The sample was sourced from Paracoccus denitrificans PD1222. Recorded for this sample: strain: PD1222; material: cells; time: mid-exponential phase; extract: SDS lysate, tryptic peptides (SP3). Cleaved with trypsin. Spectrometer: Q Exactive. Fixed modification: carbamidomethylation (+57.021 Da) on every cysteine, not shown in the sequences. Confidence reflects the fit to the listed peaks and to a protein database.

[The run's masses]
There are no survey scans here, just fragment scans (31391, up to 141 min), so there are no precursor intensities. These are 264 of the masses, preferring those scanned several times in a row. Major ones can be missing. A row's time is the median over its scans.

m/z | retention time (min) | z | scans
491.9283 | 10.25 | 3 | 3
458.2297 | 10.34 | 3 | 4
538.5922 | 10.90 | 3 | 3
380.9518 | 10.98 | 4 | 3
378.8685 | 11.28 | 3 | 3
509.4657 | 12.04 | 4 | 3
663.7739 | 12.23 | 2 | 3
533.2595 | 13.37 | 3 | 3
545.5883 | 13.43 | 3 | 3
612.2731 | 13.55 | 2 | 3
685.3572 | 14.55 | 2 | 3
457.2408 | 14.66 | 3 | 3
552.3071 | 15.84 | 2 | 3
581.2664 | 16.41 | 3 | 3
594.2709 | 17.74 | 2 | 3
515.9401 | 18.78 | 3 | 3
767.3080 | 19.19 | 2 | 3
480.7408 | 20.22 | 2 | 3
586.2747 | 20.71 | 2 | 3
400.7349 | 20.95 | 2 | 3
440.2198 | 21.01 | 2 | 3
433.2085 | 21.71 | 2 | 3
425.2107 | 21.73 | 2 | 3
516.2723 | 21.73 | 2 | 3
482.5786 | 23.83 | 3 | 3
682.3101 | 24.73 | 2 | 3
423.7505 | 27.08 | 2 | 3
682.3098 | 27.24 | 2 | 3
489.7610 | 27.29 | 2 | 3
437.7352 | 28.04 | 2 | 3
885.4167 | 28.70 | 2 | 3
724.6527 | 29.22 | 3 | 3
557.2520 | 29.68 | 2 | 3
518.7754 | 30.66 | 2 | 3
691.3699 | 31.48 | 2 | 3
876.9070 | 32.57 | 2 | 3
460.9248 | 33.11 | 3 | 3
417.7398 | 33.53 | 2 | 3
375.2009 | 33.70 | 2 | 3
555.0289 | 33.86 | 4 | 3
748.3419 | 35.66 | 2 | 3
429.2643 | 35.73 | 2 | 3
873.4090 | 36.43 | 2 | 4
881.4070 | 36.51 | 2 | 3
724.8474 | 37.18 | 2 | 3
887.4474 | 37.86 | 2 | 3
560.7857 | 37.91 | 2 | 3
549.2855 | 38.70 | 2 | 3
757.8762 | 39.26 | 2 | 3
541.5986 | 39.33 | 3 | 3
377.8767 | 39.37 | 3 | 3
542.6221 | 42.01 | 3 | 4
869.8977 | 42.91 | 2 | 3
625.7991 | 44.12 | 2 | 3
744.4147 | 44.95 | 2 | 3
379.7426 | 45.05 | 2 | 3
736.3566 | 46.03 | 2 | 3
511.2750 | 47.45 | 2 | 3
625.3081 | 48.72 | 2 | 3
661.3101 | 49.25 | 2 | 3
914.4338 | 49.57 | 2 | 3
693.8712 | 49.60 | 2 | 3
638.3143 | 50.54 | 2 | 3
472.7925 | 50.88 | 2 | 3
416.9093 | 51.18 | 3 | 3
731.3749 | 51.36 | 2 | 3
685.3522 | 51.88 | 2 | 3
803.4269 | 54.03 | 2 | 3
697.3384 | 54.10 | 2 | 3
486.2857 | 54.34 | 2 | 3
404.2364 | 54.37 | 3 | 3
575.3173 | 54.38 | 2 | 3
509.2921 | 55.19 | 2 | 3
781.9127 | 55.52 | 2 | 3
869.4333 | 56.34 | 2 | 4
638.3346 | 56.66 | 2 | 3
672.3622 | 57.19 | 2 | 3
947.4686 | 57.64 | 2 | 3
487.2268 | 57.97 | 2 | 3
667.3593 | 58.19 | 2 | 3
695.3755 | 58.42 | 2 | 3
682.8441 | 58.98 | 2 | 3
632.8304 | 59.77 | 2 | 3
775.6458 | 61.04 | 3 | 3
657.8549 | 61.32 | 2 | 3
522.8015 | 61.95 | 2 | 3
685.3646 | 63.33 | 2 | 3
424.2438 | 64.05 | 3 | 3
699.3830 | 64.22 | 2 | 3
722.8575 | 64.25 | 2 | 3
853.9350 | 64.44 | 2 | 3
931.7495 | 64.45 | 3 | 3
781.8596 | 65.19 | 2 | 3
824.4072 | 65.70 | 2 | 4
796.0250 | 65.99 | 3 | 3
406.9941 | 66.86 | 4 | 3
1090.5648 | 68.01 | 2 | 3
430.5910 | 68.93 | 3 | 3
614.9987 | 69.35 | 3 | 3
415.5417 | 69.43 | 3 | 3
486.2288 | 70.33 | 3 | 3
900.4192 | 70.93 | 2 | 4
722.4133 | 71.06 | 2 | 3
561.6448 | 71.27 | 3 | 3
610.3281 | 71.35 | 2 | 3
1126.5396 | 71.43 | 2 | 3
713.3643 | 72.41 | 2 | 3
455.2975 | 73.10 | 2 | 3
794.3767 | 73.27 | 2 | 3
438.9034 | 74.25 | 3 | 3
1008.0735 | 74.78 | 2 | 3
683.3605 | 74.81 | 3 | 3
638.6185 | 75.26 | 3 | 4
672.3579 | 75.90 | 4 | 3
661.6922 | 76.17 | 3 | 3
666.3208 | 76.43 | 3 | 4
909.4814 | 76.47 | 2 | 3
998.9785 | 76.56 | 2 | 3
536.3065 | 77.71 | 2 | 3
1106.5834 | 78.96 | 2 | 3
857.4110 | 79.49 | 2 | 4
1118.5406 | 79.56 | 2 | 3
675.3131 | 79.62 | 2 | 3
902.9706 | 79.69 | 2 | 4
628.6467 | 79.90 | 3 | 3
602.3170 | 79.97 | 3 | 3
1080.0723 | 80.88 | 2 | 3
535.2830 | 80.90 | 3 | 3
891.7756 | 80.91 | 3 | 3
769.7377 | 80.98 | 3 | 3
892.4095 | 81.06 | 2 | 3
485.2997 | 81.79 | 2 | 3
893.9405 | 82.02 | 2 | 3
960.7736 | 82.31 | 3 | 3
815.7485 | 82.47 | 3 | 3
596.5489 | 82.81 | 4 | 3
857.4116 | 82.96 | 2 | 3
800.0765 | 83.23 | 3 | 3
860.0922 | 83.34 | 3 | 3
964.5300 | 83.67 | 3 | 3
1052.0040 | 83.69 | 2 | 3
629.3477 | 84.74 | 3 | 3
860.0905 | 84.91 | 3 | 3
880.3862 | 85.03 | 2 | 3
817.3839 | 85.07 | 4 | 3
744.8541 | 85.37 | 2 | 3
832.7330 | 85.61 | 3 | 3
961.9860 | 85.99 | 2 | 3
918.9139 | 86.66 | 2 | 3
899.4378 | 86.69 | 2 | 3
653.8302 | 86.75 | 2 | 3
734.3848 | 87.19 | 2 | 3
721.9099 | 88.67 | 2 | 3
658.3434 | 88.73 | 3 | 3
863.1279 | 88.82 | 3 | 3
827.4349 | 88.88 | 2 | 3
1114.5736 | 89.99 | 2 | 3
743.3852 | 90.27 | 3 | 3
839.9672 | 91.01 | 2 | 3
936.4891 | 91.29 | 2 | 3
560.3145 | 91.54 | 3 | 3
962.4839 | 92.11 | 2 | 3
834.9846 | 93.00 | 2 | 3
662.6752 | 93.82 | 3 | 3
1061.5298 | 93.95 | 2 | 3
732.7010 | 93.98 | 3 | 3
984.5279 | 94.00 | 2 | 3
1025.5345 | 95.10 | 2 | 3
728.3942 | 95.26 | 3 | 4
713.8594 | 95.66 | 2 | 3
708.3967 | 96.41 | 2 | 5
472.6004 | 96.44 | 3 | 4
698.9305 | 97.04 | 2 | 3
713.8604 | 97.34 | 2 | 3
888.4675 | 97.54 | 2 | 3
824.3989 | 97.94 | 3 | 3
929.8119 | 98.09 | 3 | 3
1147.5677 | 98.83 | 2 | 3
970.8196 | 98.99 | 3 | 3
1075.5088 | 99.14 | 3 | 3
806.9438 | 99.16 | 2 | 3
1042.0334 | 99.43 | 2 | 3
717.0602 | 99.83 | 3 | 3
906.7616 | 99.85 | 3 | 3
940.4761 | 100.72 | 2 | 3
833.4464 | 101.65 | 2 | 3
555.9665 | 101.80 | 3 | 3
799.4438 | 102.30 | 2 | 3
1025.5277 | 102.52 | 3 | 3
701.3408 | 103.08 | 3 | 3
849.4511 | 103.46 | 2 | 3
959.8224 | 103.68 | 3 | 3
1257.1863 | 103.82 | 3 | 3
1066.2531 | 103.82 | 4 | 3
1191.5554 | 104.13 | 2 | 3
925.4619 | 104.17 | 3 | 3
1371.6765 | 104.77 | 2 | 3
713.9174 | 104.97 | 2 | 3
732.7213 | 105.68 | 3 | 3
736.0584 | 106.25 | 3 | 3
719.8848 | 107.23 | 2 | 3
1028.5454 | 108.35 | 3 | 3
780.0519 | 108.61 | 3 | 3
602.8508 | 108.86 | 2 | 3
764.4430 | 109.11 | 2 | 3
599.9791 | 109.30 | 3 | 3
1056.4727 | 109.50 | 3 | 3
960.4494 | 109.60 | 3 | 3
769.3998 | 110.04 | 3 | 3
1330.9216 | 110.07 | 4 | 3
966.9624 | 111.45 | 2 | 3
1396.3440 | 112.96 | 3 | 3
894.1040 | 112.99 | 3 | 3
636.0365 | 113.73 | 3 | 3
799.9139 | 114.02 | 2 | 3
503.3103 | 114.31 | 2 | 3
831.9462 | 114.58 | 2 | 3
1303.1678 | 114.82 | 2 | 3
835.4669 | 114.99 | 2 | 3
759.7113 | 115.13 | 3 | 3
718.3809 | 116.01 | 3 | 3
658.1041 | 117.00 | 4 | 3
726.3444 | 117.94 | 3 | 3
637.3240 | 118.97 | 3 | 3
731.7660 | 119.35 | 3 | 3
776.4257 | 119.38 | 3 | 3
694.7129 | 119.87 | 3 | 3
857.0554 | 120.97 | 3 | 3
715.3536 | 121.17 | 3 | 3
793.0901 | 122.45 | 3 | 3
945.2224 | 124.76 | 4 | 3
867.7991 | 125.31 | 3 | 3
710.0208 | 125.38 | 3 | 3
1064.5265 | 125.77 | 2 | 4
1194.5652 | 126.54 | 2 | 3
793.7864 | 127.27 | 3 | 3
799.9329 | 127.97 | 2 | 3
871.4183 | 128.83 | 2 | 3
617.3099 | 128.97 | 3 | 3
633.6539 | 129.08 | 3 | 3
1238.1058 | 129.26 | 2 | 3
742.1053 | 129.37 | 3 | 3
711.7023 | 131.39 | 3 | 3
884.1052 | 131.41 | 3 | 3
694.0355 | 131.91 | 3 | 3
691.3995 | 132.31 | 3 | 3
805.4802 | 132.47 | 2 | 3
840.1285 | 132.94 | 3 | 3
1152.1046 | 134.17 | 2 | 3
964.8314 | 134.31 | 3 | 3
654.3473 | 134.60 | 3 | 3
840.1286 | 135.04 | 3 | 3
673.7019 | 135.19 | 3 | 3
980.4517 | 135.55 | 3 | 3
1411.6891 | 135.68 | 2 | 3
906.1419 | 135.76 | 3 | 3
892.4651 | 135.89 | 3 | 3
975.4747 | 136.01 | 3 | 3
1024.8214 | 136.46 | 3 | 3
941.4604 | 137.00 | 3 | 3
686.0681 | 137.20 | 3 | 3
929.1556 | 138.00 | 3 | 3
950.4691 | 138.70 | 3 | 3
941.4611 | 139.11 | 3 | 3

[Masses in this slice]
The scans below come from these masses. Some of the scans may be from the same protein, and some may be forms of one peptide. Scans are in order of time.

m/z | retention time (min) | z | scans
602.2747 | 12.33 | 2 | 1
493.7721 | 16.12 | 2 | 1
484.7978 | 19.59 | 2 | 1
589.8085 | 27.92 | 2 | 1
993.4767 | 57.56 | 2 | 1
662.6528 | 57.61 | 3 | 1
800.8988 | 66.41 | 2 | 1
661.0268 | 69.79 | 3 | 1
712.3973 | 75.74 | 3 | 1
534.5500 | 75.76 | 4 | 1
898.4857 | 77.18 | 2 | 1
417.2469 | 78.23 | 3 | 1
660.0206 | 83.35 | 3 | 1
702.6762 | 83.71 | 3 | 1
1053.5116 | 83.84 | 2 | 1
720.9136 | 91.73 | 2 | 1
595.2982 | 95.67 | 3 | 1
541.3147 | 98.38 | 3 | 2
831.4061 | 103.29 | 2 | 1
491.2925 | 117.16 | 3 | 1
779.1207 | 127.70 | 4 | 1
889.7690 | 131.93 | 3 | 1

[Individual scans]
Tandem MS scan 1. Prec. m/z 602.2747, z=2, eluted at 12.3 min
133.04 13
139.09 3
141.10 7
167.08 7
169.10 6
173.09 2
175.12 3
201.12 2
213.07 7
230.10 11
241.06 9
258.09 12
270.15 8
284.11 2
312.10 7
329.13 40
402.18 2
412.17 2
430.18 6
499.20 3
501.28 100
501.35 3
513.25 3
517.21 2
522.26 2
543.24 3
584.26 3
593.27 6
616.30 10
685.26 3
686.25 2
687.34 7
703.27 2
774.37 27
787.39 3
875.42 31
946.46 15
Peak annotations: 175.12 y1 +R | 501.28 y5 | 616.30 y6 +D | 687.34 y7 +A | 774.37 y8 +S | 875.42 y9 +T | 946.46 y10 +A | 522.26 y11^2 +P | 258.09 b2 +CP | 329.13 b3 +A | 430.18 b4 +T | 517.21 b5 +S | 703.27 b7 +AD | 513.25 y11-18^2 | 412.17 b4-18 | 499.20 b5-18 | 685.26 b7-18 | 133.04 a1 | 230.10 a2 | 402.18 a4 | 593.27 precursor-18^2 | 141.10 int. PA-28 | 169.10 int. PA | 173.09 int. AT | 270.15 int. PAT | 543.24 int. PATSAD
Sequences that fit:
  CPATSADPATGR [99%]

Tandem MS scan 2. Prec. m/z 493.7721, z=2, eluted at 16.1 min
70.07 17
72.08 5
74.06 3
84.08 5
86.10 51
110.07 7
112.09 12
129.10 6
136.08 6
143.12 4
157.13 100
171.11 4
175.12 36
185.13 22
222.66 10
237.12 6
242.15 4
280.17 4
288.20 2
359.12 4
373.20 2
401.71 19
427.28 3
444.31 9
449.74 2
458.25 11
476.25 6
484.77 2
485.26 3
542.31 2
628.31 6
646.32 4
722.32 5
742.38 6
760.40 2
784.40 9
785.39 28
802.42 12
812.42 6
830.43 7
Peak annotations: 175.12 y1 +R | 444.31 y3 +LR | 280.17 y4^2 +D | 373.20 y6^2 +GE | 802.42 y7 +G | 401.71 y7^2 | 458.25 y8^2 +I | 185.13 b2 +AI | 242.15 b3 +G | 812.42 b8 | 427.28 y3-17 | 542.31 y4-17 | 784.40 y7-18 | 785.39 y7-17 | 449.74 y8-17^2 | 157.13 a2 | 484.77 precursor-18^2 | 485.26 precursor-17^2 | 143.12 int. IG-28 | 171.11 int. IG | 359.12 int. GGED | 86.10 imm L/I | 112.09 imm R-17
Sequences that fit:
  AIGGEDLRR [98%]

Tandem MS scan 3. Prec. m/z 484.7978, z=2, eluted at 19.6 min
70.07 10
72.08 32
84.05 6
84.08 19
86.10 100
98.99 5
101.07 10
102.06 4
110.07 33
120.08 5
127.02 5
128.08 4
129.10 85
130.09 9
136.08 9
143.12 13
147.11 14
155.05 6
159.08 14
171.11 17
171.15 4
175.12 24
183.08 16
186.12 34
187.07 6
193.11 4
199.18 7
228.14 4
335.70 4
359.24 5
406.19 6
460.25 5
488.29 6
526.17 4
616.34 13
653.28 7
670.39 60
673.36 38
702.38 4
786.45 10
Peak annotations: 175.12 y1 +R | 460.25 y4 +GVE | 670.39 y6 +PL | 335.70 y6^2 | 171.11 b2 +LG | 143.12 a2 | 186.12 int. GK | 70.07 imm P | 72.08 imm V | 84.05 imm E-18 | 84.08 imm K-17 | 86.10 imm L/I | 102.06 imm E
Sequences that fit:
  LGKPLGVER [99%]

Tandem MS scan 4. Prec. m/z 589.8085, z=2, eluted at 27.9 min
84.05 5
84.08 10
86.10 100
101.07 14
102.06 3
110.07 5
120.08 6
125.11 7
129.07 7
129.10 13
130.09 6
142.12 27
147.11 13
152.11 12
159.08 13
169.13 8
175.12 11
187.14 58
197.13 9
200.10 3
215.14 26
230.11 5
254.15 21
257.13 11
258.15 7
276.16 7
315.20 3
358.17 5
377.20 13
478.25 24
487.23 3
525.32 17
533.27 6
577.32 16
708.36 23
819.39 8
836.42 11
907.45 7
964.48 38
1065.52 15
Peak annotations: 147.11 y1 +K | 276.16 y2 +E | 377.20 y3 +T | 478.25 y4 +T | 577.32 y5 +V | 708.36 y6 +M | 836.42 y7 +Q | 907.45 y8 +A | 964.48 y9 +G | 1065.52 y10 +T | 533.27 y10^2 | 215.14 b2 +LT | 129.10 y1-18 | 130.09 y1-17 | 258.15 y2-18 | 819.39 y7-17 | 197.13 b2-18 | 254.15 b3-18 | 187.14 a2 | 129.07 int. GA | 159.08 int. TG | 200.10 int. AQ | 230.11 int. TGA | 257.13 int. GAQ | 358.17 int. TGAQ | 84.05 imm E-18 | 84.08 imm K-17 | 86.10 imm L/I | 101.07 imm Q | 102.06 imm E
Sequences that fit:
  LTGAQMVTTEK [99%]

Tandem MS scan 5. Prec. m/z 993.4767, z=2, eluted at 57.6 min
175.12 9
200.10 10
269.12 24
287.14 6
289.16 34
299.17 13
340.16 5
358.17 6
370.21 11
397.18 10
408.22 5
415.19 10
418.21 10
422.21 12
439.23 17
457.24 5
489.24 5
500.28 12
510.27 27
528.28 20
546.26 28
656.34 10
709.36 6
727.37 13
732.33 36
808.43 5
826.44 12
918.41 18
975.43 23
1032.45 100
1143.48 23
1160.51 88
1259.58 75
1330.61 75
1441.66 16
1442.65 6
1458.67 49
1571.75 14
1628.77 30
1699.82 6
Peak annotations: 175.12 y1 +R | 289.16 y3 +GG | 418.21 y4 +E | 489.24 y5 +A | 546.26 y6 +G | 732.33 y8 +GE | 918.41 y9 +W | 975.43 y10 +G | 1032.45 y11 +G | 1160.51 y12 +Q | 1259.58 y13 +V | 1330.61 y14 +A | 1458.67 y15 +Q | 1571.75 y16 +L | 1628.77 y17 +G | 1699.82 y18 +A | 200.10 b3 +GAA | 287.14 b4 +S | 358.17 b5 +A | 415.19 b6 +G | 528.28 b7 +L | 656.34 b8 +Q | 727.37 b9 +A | 826.44 b10 +V | 1143.48 y12-17 | 1441.66 y15-17 | 269.12 b4-18 | 340.16 b5-18 | 397.18 b6-18 | 510.27 b7-18 | 709.36 b9-18 | 808.43 b10-18 | 500.28 a7 | 299.17 int. GLQ | 370.21 int. AGLQ
Sequences that fit:
  GAASAGLQAVQGGWGEGAEGGR [99%]

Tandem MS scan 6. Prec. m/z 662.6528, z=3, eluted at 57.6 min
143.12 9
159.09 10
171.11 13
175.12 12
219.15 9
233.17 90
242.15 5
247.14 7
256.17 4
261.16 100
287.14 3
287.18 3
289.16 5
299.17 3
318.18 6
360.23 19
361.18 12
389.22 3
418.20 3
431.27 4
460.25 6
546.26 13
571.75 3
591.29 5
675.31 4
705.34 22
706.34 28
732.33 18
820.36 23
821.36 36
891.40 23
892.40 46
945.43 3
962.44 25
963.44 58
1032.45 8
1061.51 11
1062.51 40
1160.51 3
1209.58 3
Same neutral mass as scan 5, at another charge and at about the same time. Shared peaks include scan 5's b4, y1, y3, y4, y6, y8, y11 and y12.
Peak annotations: 175.12 y1 +R | 289.16 y3 +GG | 418.20 y4 +E | 546.26 y6 +GA | 675.31 y7 +E | 732.33 y8 +G | 1032.45 y11 +GGW | 1160.51 y12 +Q | 287.14 b4 | 571.75 y12-18^2 | 159.09 imm W
Sequences that fit:
  GAASAGLQAVQGGWGEGAEGGR [90%]

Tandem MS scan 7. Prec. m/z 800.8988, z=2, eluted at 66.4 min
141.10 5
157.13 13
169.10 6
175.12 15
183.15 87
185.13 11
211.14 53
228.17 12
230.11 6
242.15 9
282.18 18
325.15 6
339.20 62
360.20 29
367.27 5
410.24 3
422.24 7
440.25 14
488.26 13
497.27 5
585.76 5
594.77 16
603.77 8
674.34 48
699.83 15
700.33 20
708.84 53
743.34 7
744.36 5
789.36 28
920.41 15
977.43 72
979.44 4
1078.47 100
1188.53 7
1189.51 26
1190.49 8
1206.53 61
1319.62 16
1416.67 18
Peak annotations: 175.12 y1 +R | 360.20 y3 +GQ | 488.26 y4 +Q | 674.34 y5 +W | 789.36 y6 +D | 920.41 y7 +M | 977.43 y8 +G | 1078.47 y9 +T | 1206.53 y10 +Q | 603.77 y10^2 | 1319.62 y11 +L | 1416.67 y12 +P | 708.84 y12^2 | 744.36 y13^2 +A | 185.13 b2 +LA | 282.18 b3 +P | 1188.53 y10-18 | 1189.51 y10-17 | 594.77 y10-18^2 | 699.83 y12-18^2 | 700.33 y12-17^2 | 157.13 a2 | 141.10 int. AP-28 | 169.10 int. AP | 183.15 int. PL-28 | 211.14 int. PL | 230.11 int. QT | 242.15 int. LQ | 339.20 int. PLQ | 410.24 int. APLQ | 440.25 int. PLQT | 497.27 int. PLQTG
Sequences that fit:
  LAPLQTGMDWQGQR [99%]

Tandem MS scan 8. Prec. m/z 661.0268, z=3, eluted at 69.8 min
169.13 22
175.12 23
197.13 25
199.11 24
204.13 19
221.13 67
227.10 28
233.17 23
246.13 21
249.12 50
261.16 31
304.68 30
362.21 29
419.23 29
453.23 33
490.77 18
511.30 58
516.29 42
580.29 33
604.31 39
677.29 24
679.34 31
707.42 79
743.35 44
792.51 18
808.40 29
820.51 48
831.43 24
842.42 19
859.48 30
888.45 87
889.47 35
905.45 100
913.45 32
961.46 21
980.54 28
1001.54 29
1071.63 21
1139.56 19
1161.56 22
Peak annotations: 204.13 y2 +GK | 362.21 y4 +GT | 419.23 y5 +G | 604.31 y7 +NA | 831.43 y9 +NL | 888.45 y10 +G | 1001.54 y11 +I | 1161.56 y12 +C | 511.30 b5 | 304.68 b6^2 +P | 707.42 b7 +V | 820.51 b8 +I | 980.54 b9 +C | 490.77 b9^2 | 889.47 b18^2 | 792.51 a8 | 169.13 int. VP-28 | 197.13 int. VP
Sequences that fit:
  TRPGVPVICIGNLNAGGTGK [99%]
Likely also present: NHTVQYVAYPEYPFPR [z=3] - 175.12 y1 | 516.29 y4 | 580.29 b5 | 743.35 b6 | 808.40 y6 | 842.42 b7 | 905.45 y7 | 913.45 b8 | 1139.56 y9

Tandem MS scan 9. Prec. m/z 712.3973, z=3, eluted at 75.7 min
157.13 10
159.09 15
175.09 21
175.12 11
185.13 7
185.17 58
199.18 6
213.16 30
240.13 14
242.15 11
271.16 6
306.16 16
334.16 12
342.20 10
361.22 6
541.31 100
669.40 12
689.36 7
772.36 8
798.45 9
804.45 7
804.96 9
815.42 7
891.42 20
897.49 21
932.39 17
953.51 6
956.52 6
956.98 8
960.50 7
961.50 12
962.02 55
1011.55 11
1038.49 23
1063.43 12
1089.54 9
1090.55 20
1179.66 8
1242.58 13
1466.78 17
Peak annotations: 175.12 y1 +R | 541.31 y5 | 271.16 y5^2 | 669.40 y6 +K | 798.45 y7 +E | 956.52 y9 +SA | 804.45 y14^2 | 897.49 y15^2 +W | 962.02 y16^2 +E | 1011.55 y17^2 +V | 213.16 b2 +LV | 342.20 b3 +E | 1179.66 b9 | 1466.78 b12 +SAE | 953.51 y16-17^2 | 185.17 a2 | 159.09 imm W | 804.96 y14^2 isotope
Sequences that fit:
  LVEWVRPLWSAEKPAPTR [99%]

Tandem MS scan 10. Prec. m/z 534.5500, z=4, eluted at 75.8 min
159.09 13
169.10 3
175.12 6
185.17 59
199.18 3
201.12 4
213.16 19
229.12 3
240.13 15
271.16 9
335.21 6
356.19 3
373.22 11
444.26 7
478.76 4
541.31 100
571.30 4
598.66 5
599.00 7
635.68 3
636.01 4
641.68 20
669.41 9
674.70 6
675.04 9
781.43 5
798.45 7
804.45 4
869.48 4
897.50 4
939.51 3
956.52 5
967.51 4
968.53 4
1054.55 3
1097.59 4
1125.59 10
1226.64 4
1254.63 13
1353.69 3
The same neutral mass as scan 9, at another charge and at about the same time. Shared peaks include scan 9's y1, y5, y5^2, y6, y7, y9, y14^2 and y15^2.
Peak annotations: 175.12 y1 +R | 373.22 y3 +PT | 444.26 y4 +A | 541.31 y5 +P | 271.16 y5^2 | 669.41 y6 +K | 335.21 y6^2 | 798.45 y7 +E | 869.48 y8 +A | 956.52 y9 +S | 478.76 y9^2 | 804.45 y14^2 | 897.50 y15^2 +W | 598.66 y15^3 | 641.68 y16^3 +E | 674.70 y17^3 +V | 213.16 b2 +LV | 356.19 y3-17 | 185.17 a2 | 169.10 int. PA | 201.12 int. VE-28 | 229.12 int. VE | 571.30 int. EWVR | 159.09 imm W | 599.00 y15^3 isotope | 675.04 y17^3 isotope
Sequences that fit:
  LVEWVRPLWSAEKPAPTR [99%]

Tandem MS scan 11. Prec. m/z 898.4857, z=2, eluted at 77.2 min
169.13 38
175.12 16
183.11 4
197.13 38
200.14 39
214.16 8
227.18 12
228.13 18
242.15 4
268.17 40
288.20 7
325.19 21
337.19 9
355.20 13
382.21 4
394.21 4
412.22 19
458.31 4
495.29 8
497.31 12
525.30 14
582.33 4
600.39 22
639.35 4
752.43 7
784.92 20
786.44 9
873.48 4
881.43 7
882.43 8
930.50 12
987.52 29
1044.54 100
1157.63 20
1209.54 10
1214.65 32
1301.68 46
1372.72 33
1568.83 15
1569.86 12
Peak annotations: 175.12 y1 +R | 288.20 y2 +L | 458.31 y4 +AV | 600.39 y6 +AA | 786.44 y8 +AD | 873.48 y9 +S | 930.50 y10 +G | 987.52 y11 +G | 1044.54 y12 +G | 1157.63 y13 +I | 1214.65 y14 +G | 1301.68 y15 +S | 1372.72 y16 +A | 1568.83 y18 +PV | 784.92 y18^2 | 228.13 b2 +NL | 325.19 b3 +P | 495.29 b5 +VA | 582.33 b6 +S | 639.35 b7 +G | 752.43 b8 +I | 200.14 a2 | 169.13 int. PV-28 | 197.13 int. PV | 242.15 int. AAV | 268.17 int. PVA | 355.20 int. PVAS | 412.22 int. PVASG | 525.30 int. PVASGI
Sequences that fit:
  NLPVASGIGGGSADAAAVLR [99%]

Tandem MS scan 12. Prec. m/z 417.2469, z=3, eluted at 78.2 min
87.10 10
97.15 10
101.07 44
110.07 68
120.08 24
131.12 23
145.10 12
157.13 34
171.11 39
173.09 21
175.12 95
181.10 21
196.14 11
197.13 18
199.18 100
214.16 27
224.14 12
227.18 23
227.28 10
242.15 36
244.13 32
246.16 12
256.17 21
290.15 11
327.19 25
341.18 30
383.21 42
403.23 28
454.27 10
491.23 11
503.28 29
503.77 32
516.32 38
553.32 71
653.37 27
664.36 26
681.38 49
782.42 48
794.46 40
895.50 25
Peak annotations: 175.12 y1 +R | 290.15 y2 +D | 403.23 y3 +L | 516.32 y4 +L | 653.37 y5 +H | 327.19 y5^2 | 782.42 y6 +E | 895.50 y7 +I | 227.18 b2 +LL | 503.28 y8-18^2 | 503.77 y8-17^2 | 199.18 a2 | 214.16 int. LQ-28 | 242.15 int. LQ | 101.07 imm Q | 110.07 imm H
Sequences that fit:
  LLQIEHLLDR [99%]

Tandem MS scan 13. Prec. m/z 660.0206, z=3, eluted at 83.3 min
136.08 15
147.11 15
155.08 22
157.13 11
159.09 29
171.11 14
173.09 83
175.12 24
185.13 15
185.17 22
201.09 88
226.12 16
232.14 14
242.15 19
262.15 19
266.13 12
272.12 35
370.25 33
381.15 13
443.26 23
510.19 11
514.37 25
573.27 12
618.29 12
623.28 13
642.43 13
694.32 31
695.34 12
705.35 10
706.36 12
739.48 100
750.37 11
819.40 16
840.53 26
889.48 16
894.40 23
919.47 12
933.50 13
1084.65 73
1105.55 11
Peak annotations: 175.12 y1 +R | 514.37 y4 +LLI | 642.43 y5 +Q | 739.48 y6 +P | 370.25 y6^2 | 840.53 y7 +T | 1084.65 y9 +PF | 889.48 y15^2 | 201.09 b2 +AE | 272.12 b3 +A | 894.40 b8 | 173.09 a2 | 157.13 int. AL-28 | 185.13 int. AL | 226.12 int. QP | 242.15 int. QL | 266.13 int. HQ | 381.15 int. DHQ | 510.19 int. EDHQ
Sequences that fit:
  AEALEDHQPFTPQLLIR [99%]

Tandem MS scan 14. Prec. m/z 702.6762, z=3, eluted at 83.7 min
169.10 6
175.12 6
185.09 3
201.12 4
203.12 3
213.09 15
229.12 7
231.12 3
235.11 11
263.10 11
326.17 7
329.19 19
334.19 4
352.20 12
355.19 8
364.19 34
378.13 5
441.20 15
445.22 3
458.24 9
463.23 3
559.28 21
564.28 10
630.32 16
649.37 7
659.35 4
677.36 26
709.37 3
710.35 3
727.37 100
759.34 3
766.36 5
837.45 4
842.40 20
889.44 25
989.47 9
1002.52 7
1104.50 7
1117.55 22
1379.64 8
Peak annotations: 175.12 y1 +R | 329.19 y3 +GP | 458.24 y4 +E | 559.28 y5 +T | 630.32 y6 +A | 727.37 y7 +P | 364.19 y7^2 | 842.40 y8 +D | 989.47 y9 +F | 1104.50 y10 +D | 352.20 b3 +LTH | 564.28 b5 +PD | 677.36 b6 +L | 889.44 b8 +PD | 445.22 b8^2 | 1002.52 b9 +L | 1117.55 b10 +D | 1379.64 b12 +FD | 709.37 y7-18 | 710.35 y7-17 | 355.19 y7-18^2 | 334.19 b3-18 | 659.35 b6-18 | 649.37 a6 | 169.10 int. PA | 185.09 int. PD-28 | 201.12 int. DL-28 | 213.09 int. PD | 229.12 int. DL | 235.11 int. DF-28 | 263.10 int. DF | 326.17 int. PDL | 378.13 int. DFD | 441.20 int. DLPD | 463.23 int. HPDL
Sequences that fit:
  LTHPDLPDLDFDPATEGPR [99%]

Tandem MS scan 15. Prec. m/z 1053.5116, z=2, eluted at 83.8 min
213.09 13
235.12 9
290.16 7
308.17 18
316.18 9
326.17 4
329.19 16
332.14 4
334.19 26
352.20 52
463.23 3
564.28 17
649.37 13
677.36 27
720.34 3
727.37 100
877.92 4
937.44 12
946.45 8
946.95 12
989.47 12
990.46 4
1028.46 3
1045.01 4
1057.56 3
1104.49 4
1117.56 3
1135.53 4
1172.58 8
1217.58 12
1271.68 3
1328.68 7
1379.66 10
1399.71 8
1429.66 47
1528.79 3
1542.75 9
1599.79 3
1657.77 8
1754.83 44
Same neutral mass as scan 14, in a different charge state and at about the same time. Shared peaks include that scan's b5, b6, b10, b12, y3, y7, y9 and y10.
Peak annotations: 329.19 y3 +GPR | 727.37 y7 | 989.47 y9 +FD | 1104.49 y10 +D | 1217.58 y11 +L | 1429.66 y13 +PD | 1542.75 y14 +L | 1657.77 y15 +D | 1754.83 y16 +P | 877.92 y16^2 | 946.45 y17^2 +H | 352.20 b3 +LTH | 564.28 b5 +PD | 677.36 b6 +L | 1117.56 b10 | 1379.66 b12 +FD | 937.44 y17-18^2 | 334.19 b3-18 | 649.37 a6 | 1045.01 precursor-17^2 | 213.09 int. PD | 235.12 int. HP | 326.17 int. PDL | 463.23 int. HPDL | 946.95 y17^2 isotope
Sequences that fit:
  LTHPDLPDLDFDPATEGPR [99%]

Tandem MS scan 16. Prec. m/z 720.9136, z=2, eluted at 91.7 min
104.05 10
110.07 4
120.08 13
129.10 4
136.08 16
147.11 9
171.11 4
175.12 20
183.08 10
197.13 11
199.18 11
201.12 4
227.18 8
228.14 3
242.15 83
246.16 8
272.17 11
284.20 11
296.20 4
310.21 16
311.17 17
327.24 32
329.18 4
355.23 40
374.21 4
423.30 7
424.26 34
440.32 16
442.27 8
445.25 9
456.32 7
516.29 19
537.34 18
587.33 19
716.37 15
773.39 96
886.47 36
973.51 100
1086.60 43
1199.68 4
Peak annotations: 175.12 y1 +R | 246.16 y2 +A | 374.21 y3 +Q | 445.25 y4 +A | 516.29 y5 +A | 587.33 y6 +A | 716.37 y7 +E | 773.39 y8 +G | 886.47 y9 +I | 973.51 y10 +S | 1086.60 y11 +L | 1199.68 y12 +L | 242.15 b3 +AGL | 355.23 b4 +L | 537.34 b6-18 | 327.24 a4 | 171.11 int. GL | 199.18 int. LL-28 | 201.12 int. LS | 227.18 int. LL | 284.20 int. GLL
Sequences that fit:
  AGLLLSIGEAAAQAR [99%]

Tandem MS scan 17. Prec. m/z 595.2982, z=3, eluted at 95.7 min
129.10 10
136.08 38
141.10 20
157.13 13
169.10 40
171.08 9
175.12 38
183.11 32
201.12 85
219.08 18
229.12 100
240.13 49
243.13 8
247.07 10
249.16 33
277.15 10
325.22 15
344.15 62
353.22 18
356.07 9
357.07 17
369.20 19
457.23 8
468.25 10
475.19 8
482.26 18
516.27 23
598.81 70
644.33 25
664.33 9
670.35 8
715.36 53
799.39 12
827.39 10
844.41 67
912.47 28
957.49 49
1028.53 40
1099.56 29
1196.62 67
Peak annotations: 175.12 y1 +R | 369.20 y3 +GH | 516.27 y4 +F | 644.33 y5 +Q | 715.36 y6 +A | 844.41 y7 +E | 957.49 y8 +L | 1028.53 y9 +A | 1099.56 y10 +A | 1196.62 y11 +P | 598.81 y11^2 | 664.33 y12^2 +M | 229.12 b2 +ID | 457.23 b4 +ID | 827.39 b8 | 201.12 a2 | 141.10 int. PA-28 | 169.10 int. PA | 219.08 int. DM-28 | 240.13 int. PAA | 243.13 int. LE | 247.07 int. DM | 344.15 int. DID | 353.22 int. PAAL | 475.19 int. DIDM | 482.26 int. PAALE
Sequences that fit:
  IDIDMPAALEAQFGHR [99%]

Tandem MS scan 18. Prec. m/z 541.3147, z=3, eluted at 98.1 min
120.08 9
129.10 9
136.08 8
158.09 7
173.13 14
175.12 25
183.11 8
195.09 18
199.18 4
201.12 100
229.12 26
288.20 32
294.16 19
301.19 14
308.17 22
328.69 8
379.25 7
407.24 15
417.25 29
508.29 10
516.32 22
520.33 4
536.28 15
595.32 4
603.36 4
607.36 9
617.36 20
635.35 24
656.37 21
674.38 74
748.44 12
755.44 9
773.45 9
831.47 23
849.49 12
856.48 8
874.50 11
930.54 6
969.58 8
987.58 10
Peak annotations: 175.12 y1 +R | 288.20 y2 +L | 417.25 y3 +E | 516.32 y4 +V | 617.36 y5 +T | 674.38 y6 +G | 773.45 y7 +V | 874.50 y8 +T | 987.58 y9 +L | 229.12 b2 +DL | 536.28 b5 +IGH | 635.35 b6 +V | 748.44 b7 +L | 158.09 y1-17 | 656.37 y6-18 | 328.69 y6-18^2 | 755.44 y7-18 | 856.48 y8-18 | 969.58 y9-18 | 831.47 b8-18 | 930.54 b9-18 | 201.12 a2 | 508.29 a5 | 607.36 a6 | 195.09 int. GH | 294.16 int. GHV | 308.17 int. IGH | 407.24 int. IGHV
Sequences that fit:
  DLIGHVLTVGTVELR [99%]

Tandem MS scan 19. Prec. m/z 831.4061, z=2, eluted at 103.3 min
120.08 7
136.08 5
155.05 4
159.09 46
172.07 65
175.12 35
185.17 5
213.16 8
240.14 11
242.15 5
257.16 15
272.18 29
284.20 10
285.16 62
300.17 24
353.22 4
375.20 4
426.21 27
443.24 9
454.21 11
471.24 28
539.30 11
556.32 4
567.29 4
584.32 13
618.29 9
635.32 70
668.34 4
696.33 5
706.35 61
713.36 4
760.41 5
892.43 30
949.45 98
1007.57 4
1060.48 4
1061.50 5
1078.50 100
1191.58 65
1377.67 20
Peak annotations: 175.12 y1 +R | 375.20 y3 +AE | 635.32 y5 +PY | 706.35 y6 +A | 892.43 y7 +W | 949.45 y8 +G | 1078.50 y9 +E | 1191.58 y10 +L | 1377.67 y11 +W | 172.07 b2 +GN | 285.16 b3 +L | 471.24 b4 +W | 584.32 b5 +L | 713.36 b6 +E | 618.29 y5-17 | 1060.48 y9-18 | 155.05 b2-17 | 454.21 b4-17 | 567.29 b5-17 | 696.33 b6-17 | 257.16 a3 | 443.24 a4 | 556.32 a5 | 272.18 int. LW-28 | 300.17 int. LW | 136.08 imm Y | 159.09 imm W
Sequences that fit:
  GNLWLEGWAPYAER [99%]

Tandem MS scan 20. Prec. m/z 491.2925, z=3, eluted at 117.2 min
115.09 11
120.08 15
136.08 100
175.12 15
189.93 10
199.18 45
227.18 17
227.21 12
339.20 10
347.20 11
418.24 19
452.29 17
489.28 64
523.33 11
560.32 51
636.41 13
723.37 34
Peak annotations: 175.12 y1 +R | 347.20 y3 +TA | 418.24 y4 +A | 489.28 y5 +A | 560.32 y6 +A | 723.37 y7 +Y | 227.18 b2 +LL | 636.41 b7 | 199.18 a2 | 339.20 int. APLG | 452.29 int. PLGAL | 136.08 imm Y
Sequences that fit:
  LLAPLGALYAAATAR [99%]

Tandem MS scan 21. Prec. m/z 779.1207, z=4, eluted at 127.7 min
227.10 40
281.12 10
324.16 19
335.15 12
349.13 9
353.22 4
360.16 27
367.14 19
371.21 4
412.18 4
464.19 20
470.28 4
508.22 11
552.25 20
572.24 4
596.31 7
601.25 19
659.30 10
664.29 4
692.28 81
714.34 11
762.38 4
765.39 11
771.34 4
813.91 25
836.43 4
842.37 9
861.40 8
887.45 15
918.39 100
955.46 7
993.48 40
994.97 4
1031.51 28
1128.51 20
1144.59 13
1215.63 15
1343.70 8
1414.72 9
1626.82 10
Peak annotations: 335.15 y2 +CR | 601.25 y4 +HE | 714.34 y5 +L | 861.40 y6 +F | 1031.51 y8 +IG | 1144.59 y9 +L | 1215.63 y10 +A | 1343.70 y11 +Q | 1414.72 y12 +A | 765.39 y13^2 +D | 1626.82 y14 +P | 813.91 y14^2 | 887.45 y15^2 +F | 993.48 y17^2 +PD | 367.14 b3 +HDN | 464.19 b4 +P | 281.12 b5^2 +P | 692.28 b6 +M | 918.39 b8 +PE | 508.22 b9^2 +P | 1128.51 b10 +L | 349.13 b3-18 | 664.29 a6 | 227.10 int. PE | 324.16 int. PEP | 360.16 int. PDF | 412.18 int. PDAQ | 552.25 int. PPMPE | 572.24 int. PDFPD | 596.31 int. PDAQAL
Sequences that fit:
  HDNPPMPEPLPDFPDAQALIGFLHECR [99%]

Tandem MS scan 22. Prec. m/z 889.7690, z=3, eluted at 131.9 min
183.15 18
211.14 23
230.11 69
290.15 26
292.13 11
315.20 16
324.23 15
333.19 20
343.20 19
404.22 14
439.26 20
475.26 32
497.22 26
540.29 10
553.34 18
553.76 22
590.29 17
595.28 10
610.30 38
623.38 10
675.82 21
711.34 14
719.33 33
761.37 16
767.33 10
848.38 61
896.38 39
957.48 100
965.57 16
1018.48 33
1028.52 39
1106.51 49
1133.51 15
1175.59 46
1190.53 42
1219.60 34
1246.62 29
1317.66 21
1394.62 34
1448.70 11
Peak annotations: 290.15 y2 +DR | 761.37 y6 | 957.48 y8 +PV | 1028.52 y9 +A | 1175.59 y10 +F | 1246.62 y11 +A | 1317.66 y12 +A | 1448.70 y13 +M | 595.28 b6 | 767.33 b8 +GD | 896.38 b9 +E | 497.22 b10^2 +P | 1106.51 b11 +L | 553.76 b11^2 | 1219.60 b12 +L | 610.30 b12^2 | 675.82 b13^2 +M | 711.34 b14^2 +A | 183.15 int. PL-28 | 211.14 int. PL | 230.11 int. SAA | 324.23 int. PLL
Sequences that fit:
  HSAAEVGDEPLLMAAFAPVWVADDR [99%]

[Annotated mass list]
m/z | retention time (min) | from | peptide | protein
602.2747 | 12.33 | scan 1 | CPATSADPATGR | MOSC domain containing protein (A1B0E5)
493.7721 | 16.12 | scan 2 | AIGGEDLRR | MOSC domain containing protein (A1B0E5)
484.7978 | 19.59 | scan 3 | LGKPLGVER | MOSC domain containing protein (A1B0E5)
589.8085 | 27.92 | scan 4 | LTGAQMVTTEK | lpxK
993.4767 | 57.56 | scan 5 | GAASAGLQAVQGGWGEGAEGGR | MOSC domain containing protein (A1B0E5)
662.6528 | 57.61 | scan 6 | GAASAGLQAVQGGWGEGAEGGR | MOSC domain containing protein (A1B0E5)
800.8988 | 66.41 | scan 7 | LAPLQTGMDWQGQR | lpxK
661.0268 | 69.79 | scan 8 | TRPGVPVICIGNLNAGGTGK | lpxK
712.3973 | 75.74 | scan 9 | LVEWVRPLWSAEKPAPTR | MOSC domain containing protein (A1B0E5)
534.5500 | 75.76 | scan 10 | LVEWVRPLWSAEKPAPTR | MOSC domain containing protein (A1B0E5)
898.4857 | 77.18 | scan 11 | NLPVASGIGGGSADAAAVLR | ispE
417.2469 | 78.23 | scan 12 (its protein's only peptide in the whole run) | LLQIEHLLDR | Carbohydrate ABC transporter ATP-binding protein, CUT1 family (A1BAF9) (rests on one peptide)
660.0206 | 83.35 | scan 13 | AEALEDHQPFTPQLLIR | lpxK
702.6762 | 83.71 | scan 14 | LTHPDLPDLDFDPATEGPR | MOSC domain containing protein (A1B0E5)
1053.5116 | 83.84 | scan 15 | LTHPDLPDLDFDPATEGPR | MOSC domain containing protein (A1B0E5)
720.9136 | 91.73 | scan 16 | AGLLLSIGEAAAQAR | lpxK
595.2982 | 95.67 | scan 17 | IDIDMPAALEAQFGHR | MOSC domain containing protein (A1B0E5)
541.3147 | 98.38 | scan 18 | DLIGHVLTVGTVELR | MOSC domain containing protein (A1B0E5)
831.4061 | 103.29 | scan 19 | GNLWLEGWAPYAER | MOSC domain containing protein (A1B0E5)
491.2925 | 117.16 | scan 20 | LLAPLGALYAAATAR | lpxK
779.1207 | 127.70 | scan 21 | HDNPPMPEPLPDFPDAQALIGFLHECR | ispE
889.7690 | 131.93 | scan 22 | HSAAEVGDEPLLMAAFAPVWVADDR | lpxK

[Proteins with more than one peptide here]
- Scans 1, 2, 3, 5, 6, 9, 10, 14, 15, 17, 18 and 19: 9 peptides of MOSC domain containing protein (Pden_0878, A1B0E5). These scans cover residues 15-23, 65-86, 89-125, 156-164, 167-195 and 203-230 of its 252 residues.
- Scans 4, 7, 8, 13, 16, 20 and 22: 7 peptides of Tetraacyldisaccharide 4'-kinase (lpxK, A1B3U2). These scans cover residues 19-33, 41-60, 100-124, 187-201, 219-232, 259-275 and 282-292 of its 329 residues.
- Scans 11 and 21: 2 peptides of 4-diphosphocytidyl-2-C-methyl-D-erythritol kinase (ispE, A1AZ43). These scans cover residues 88-107 and 173-199 of its 273 residues.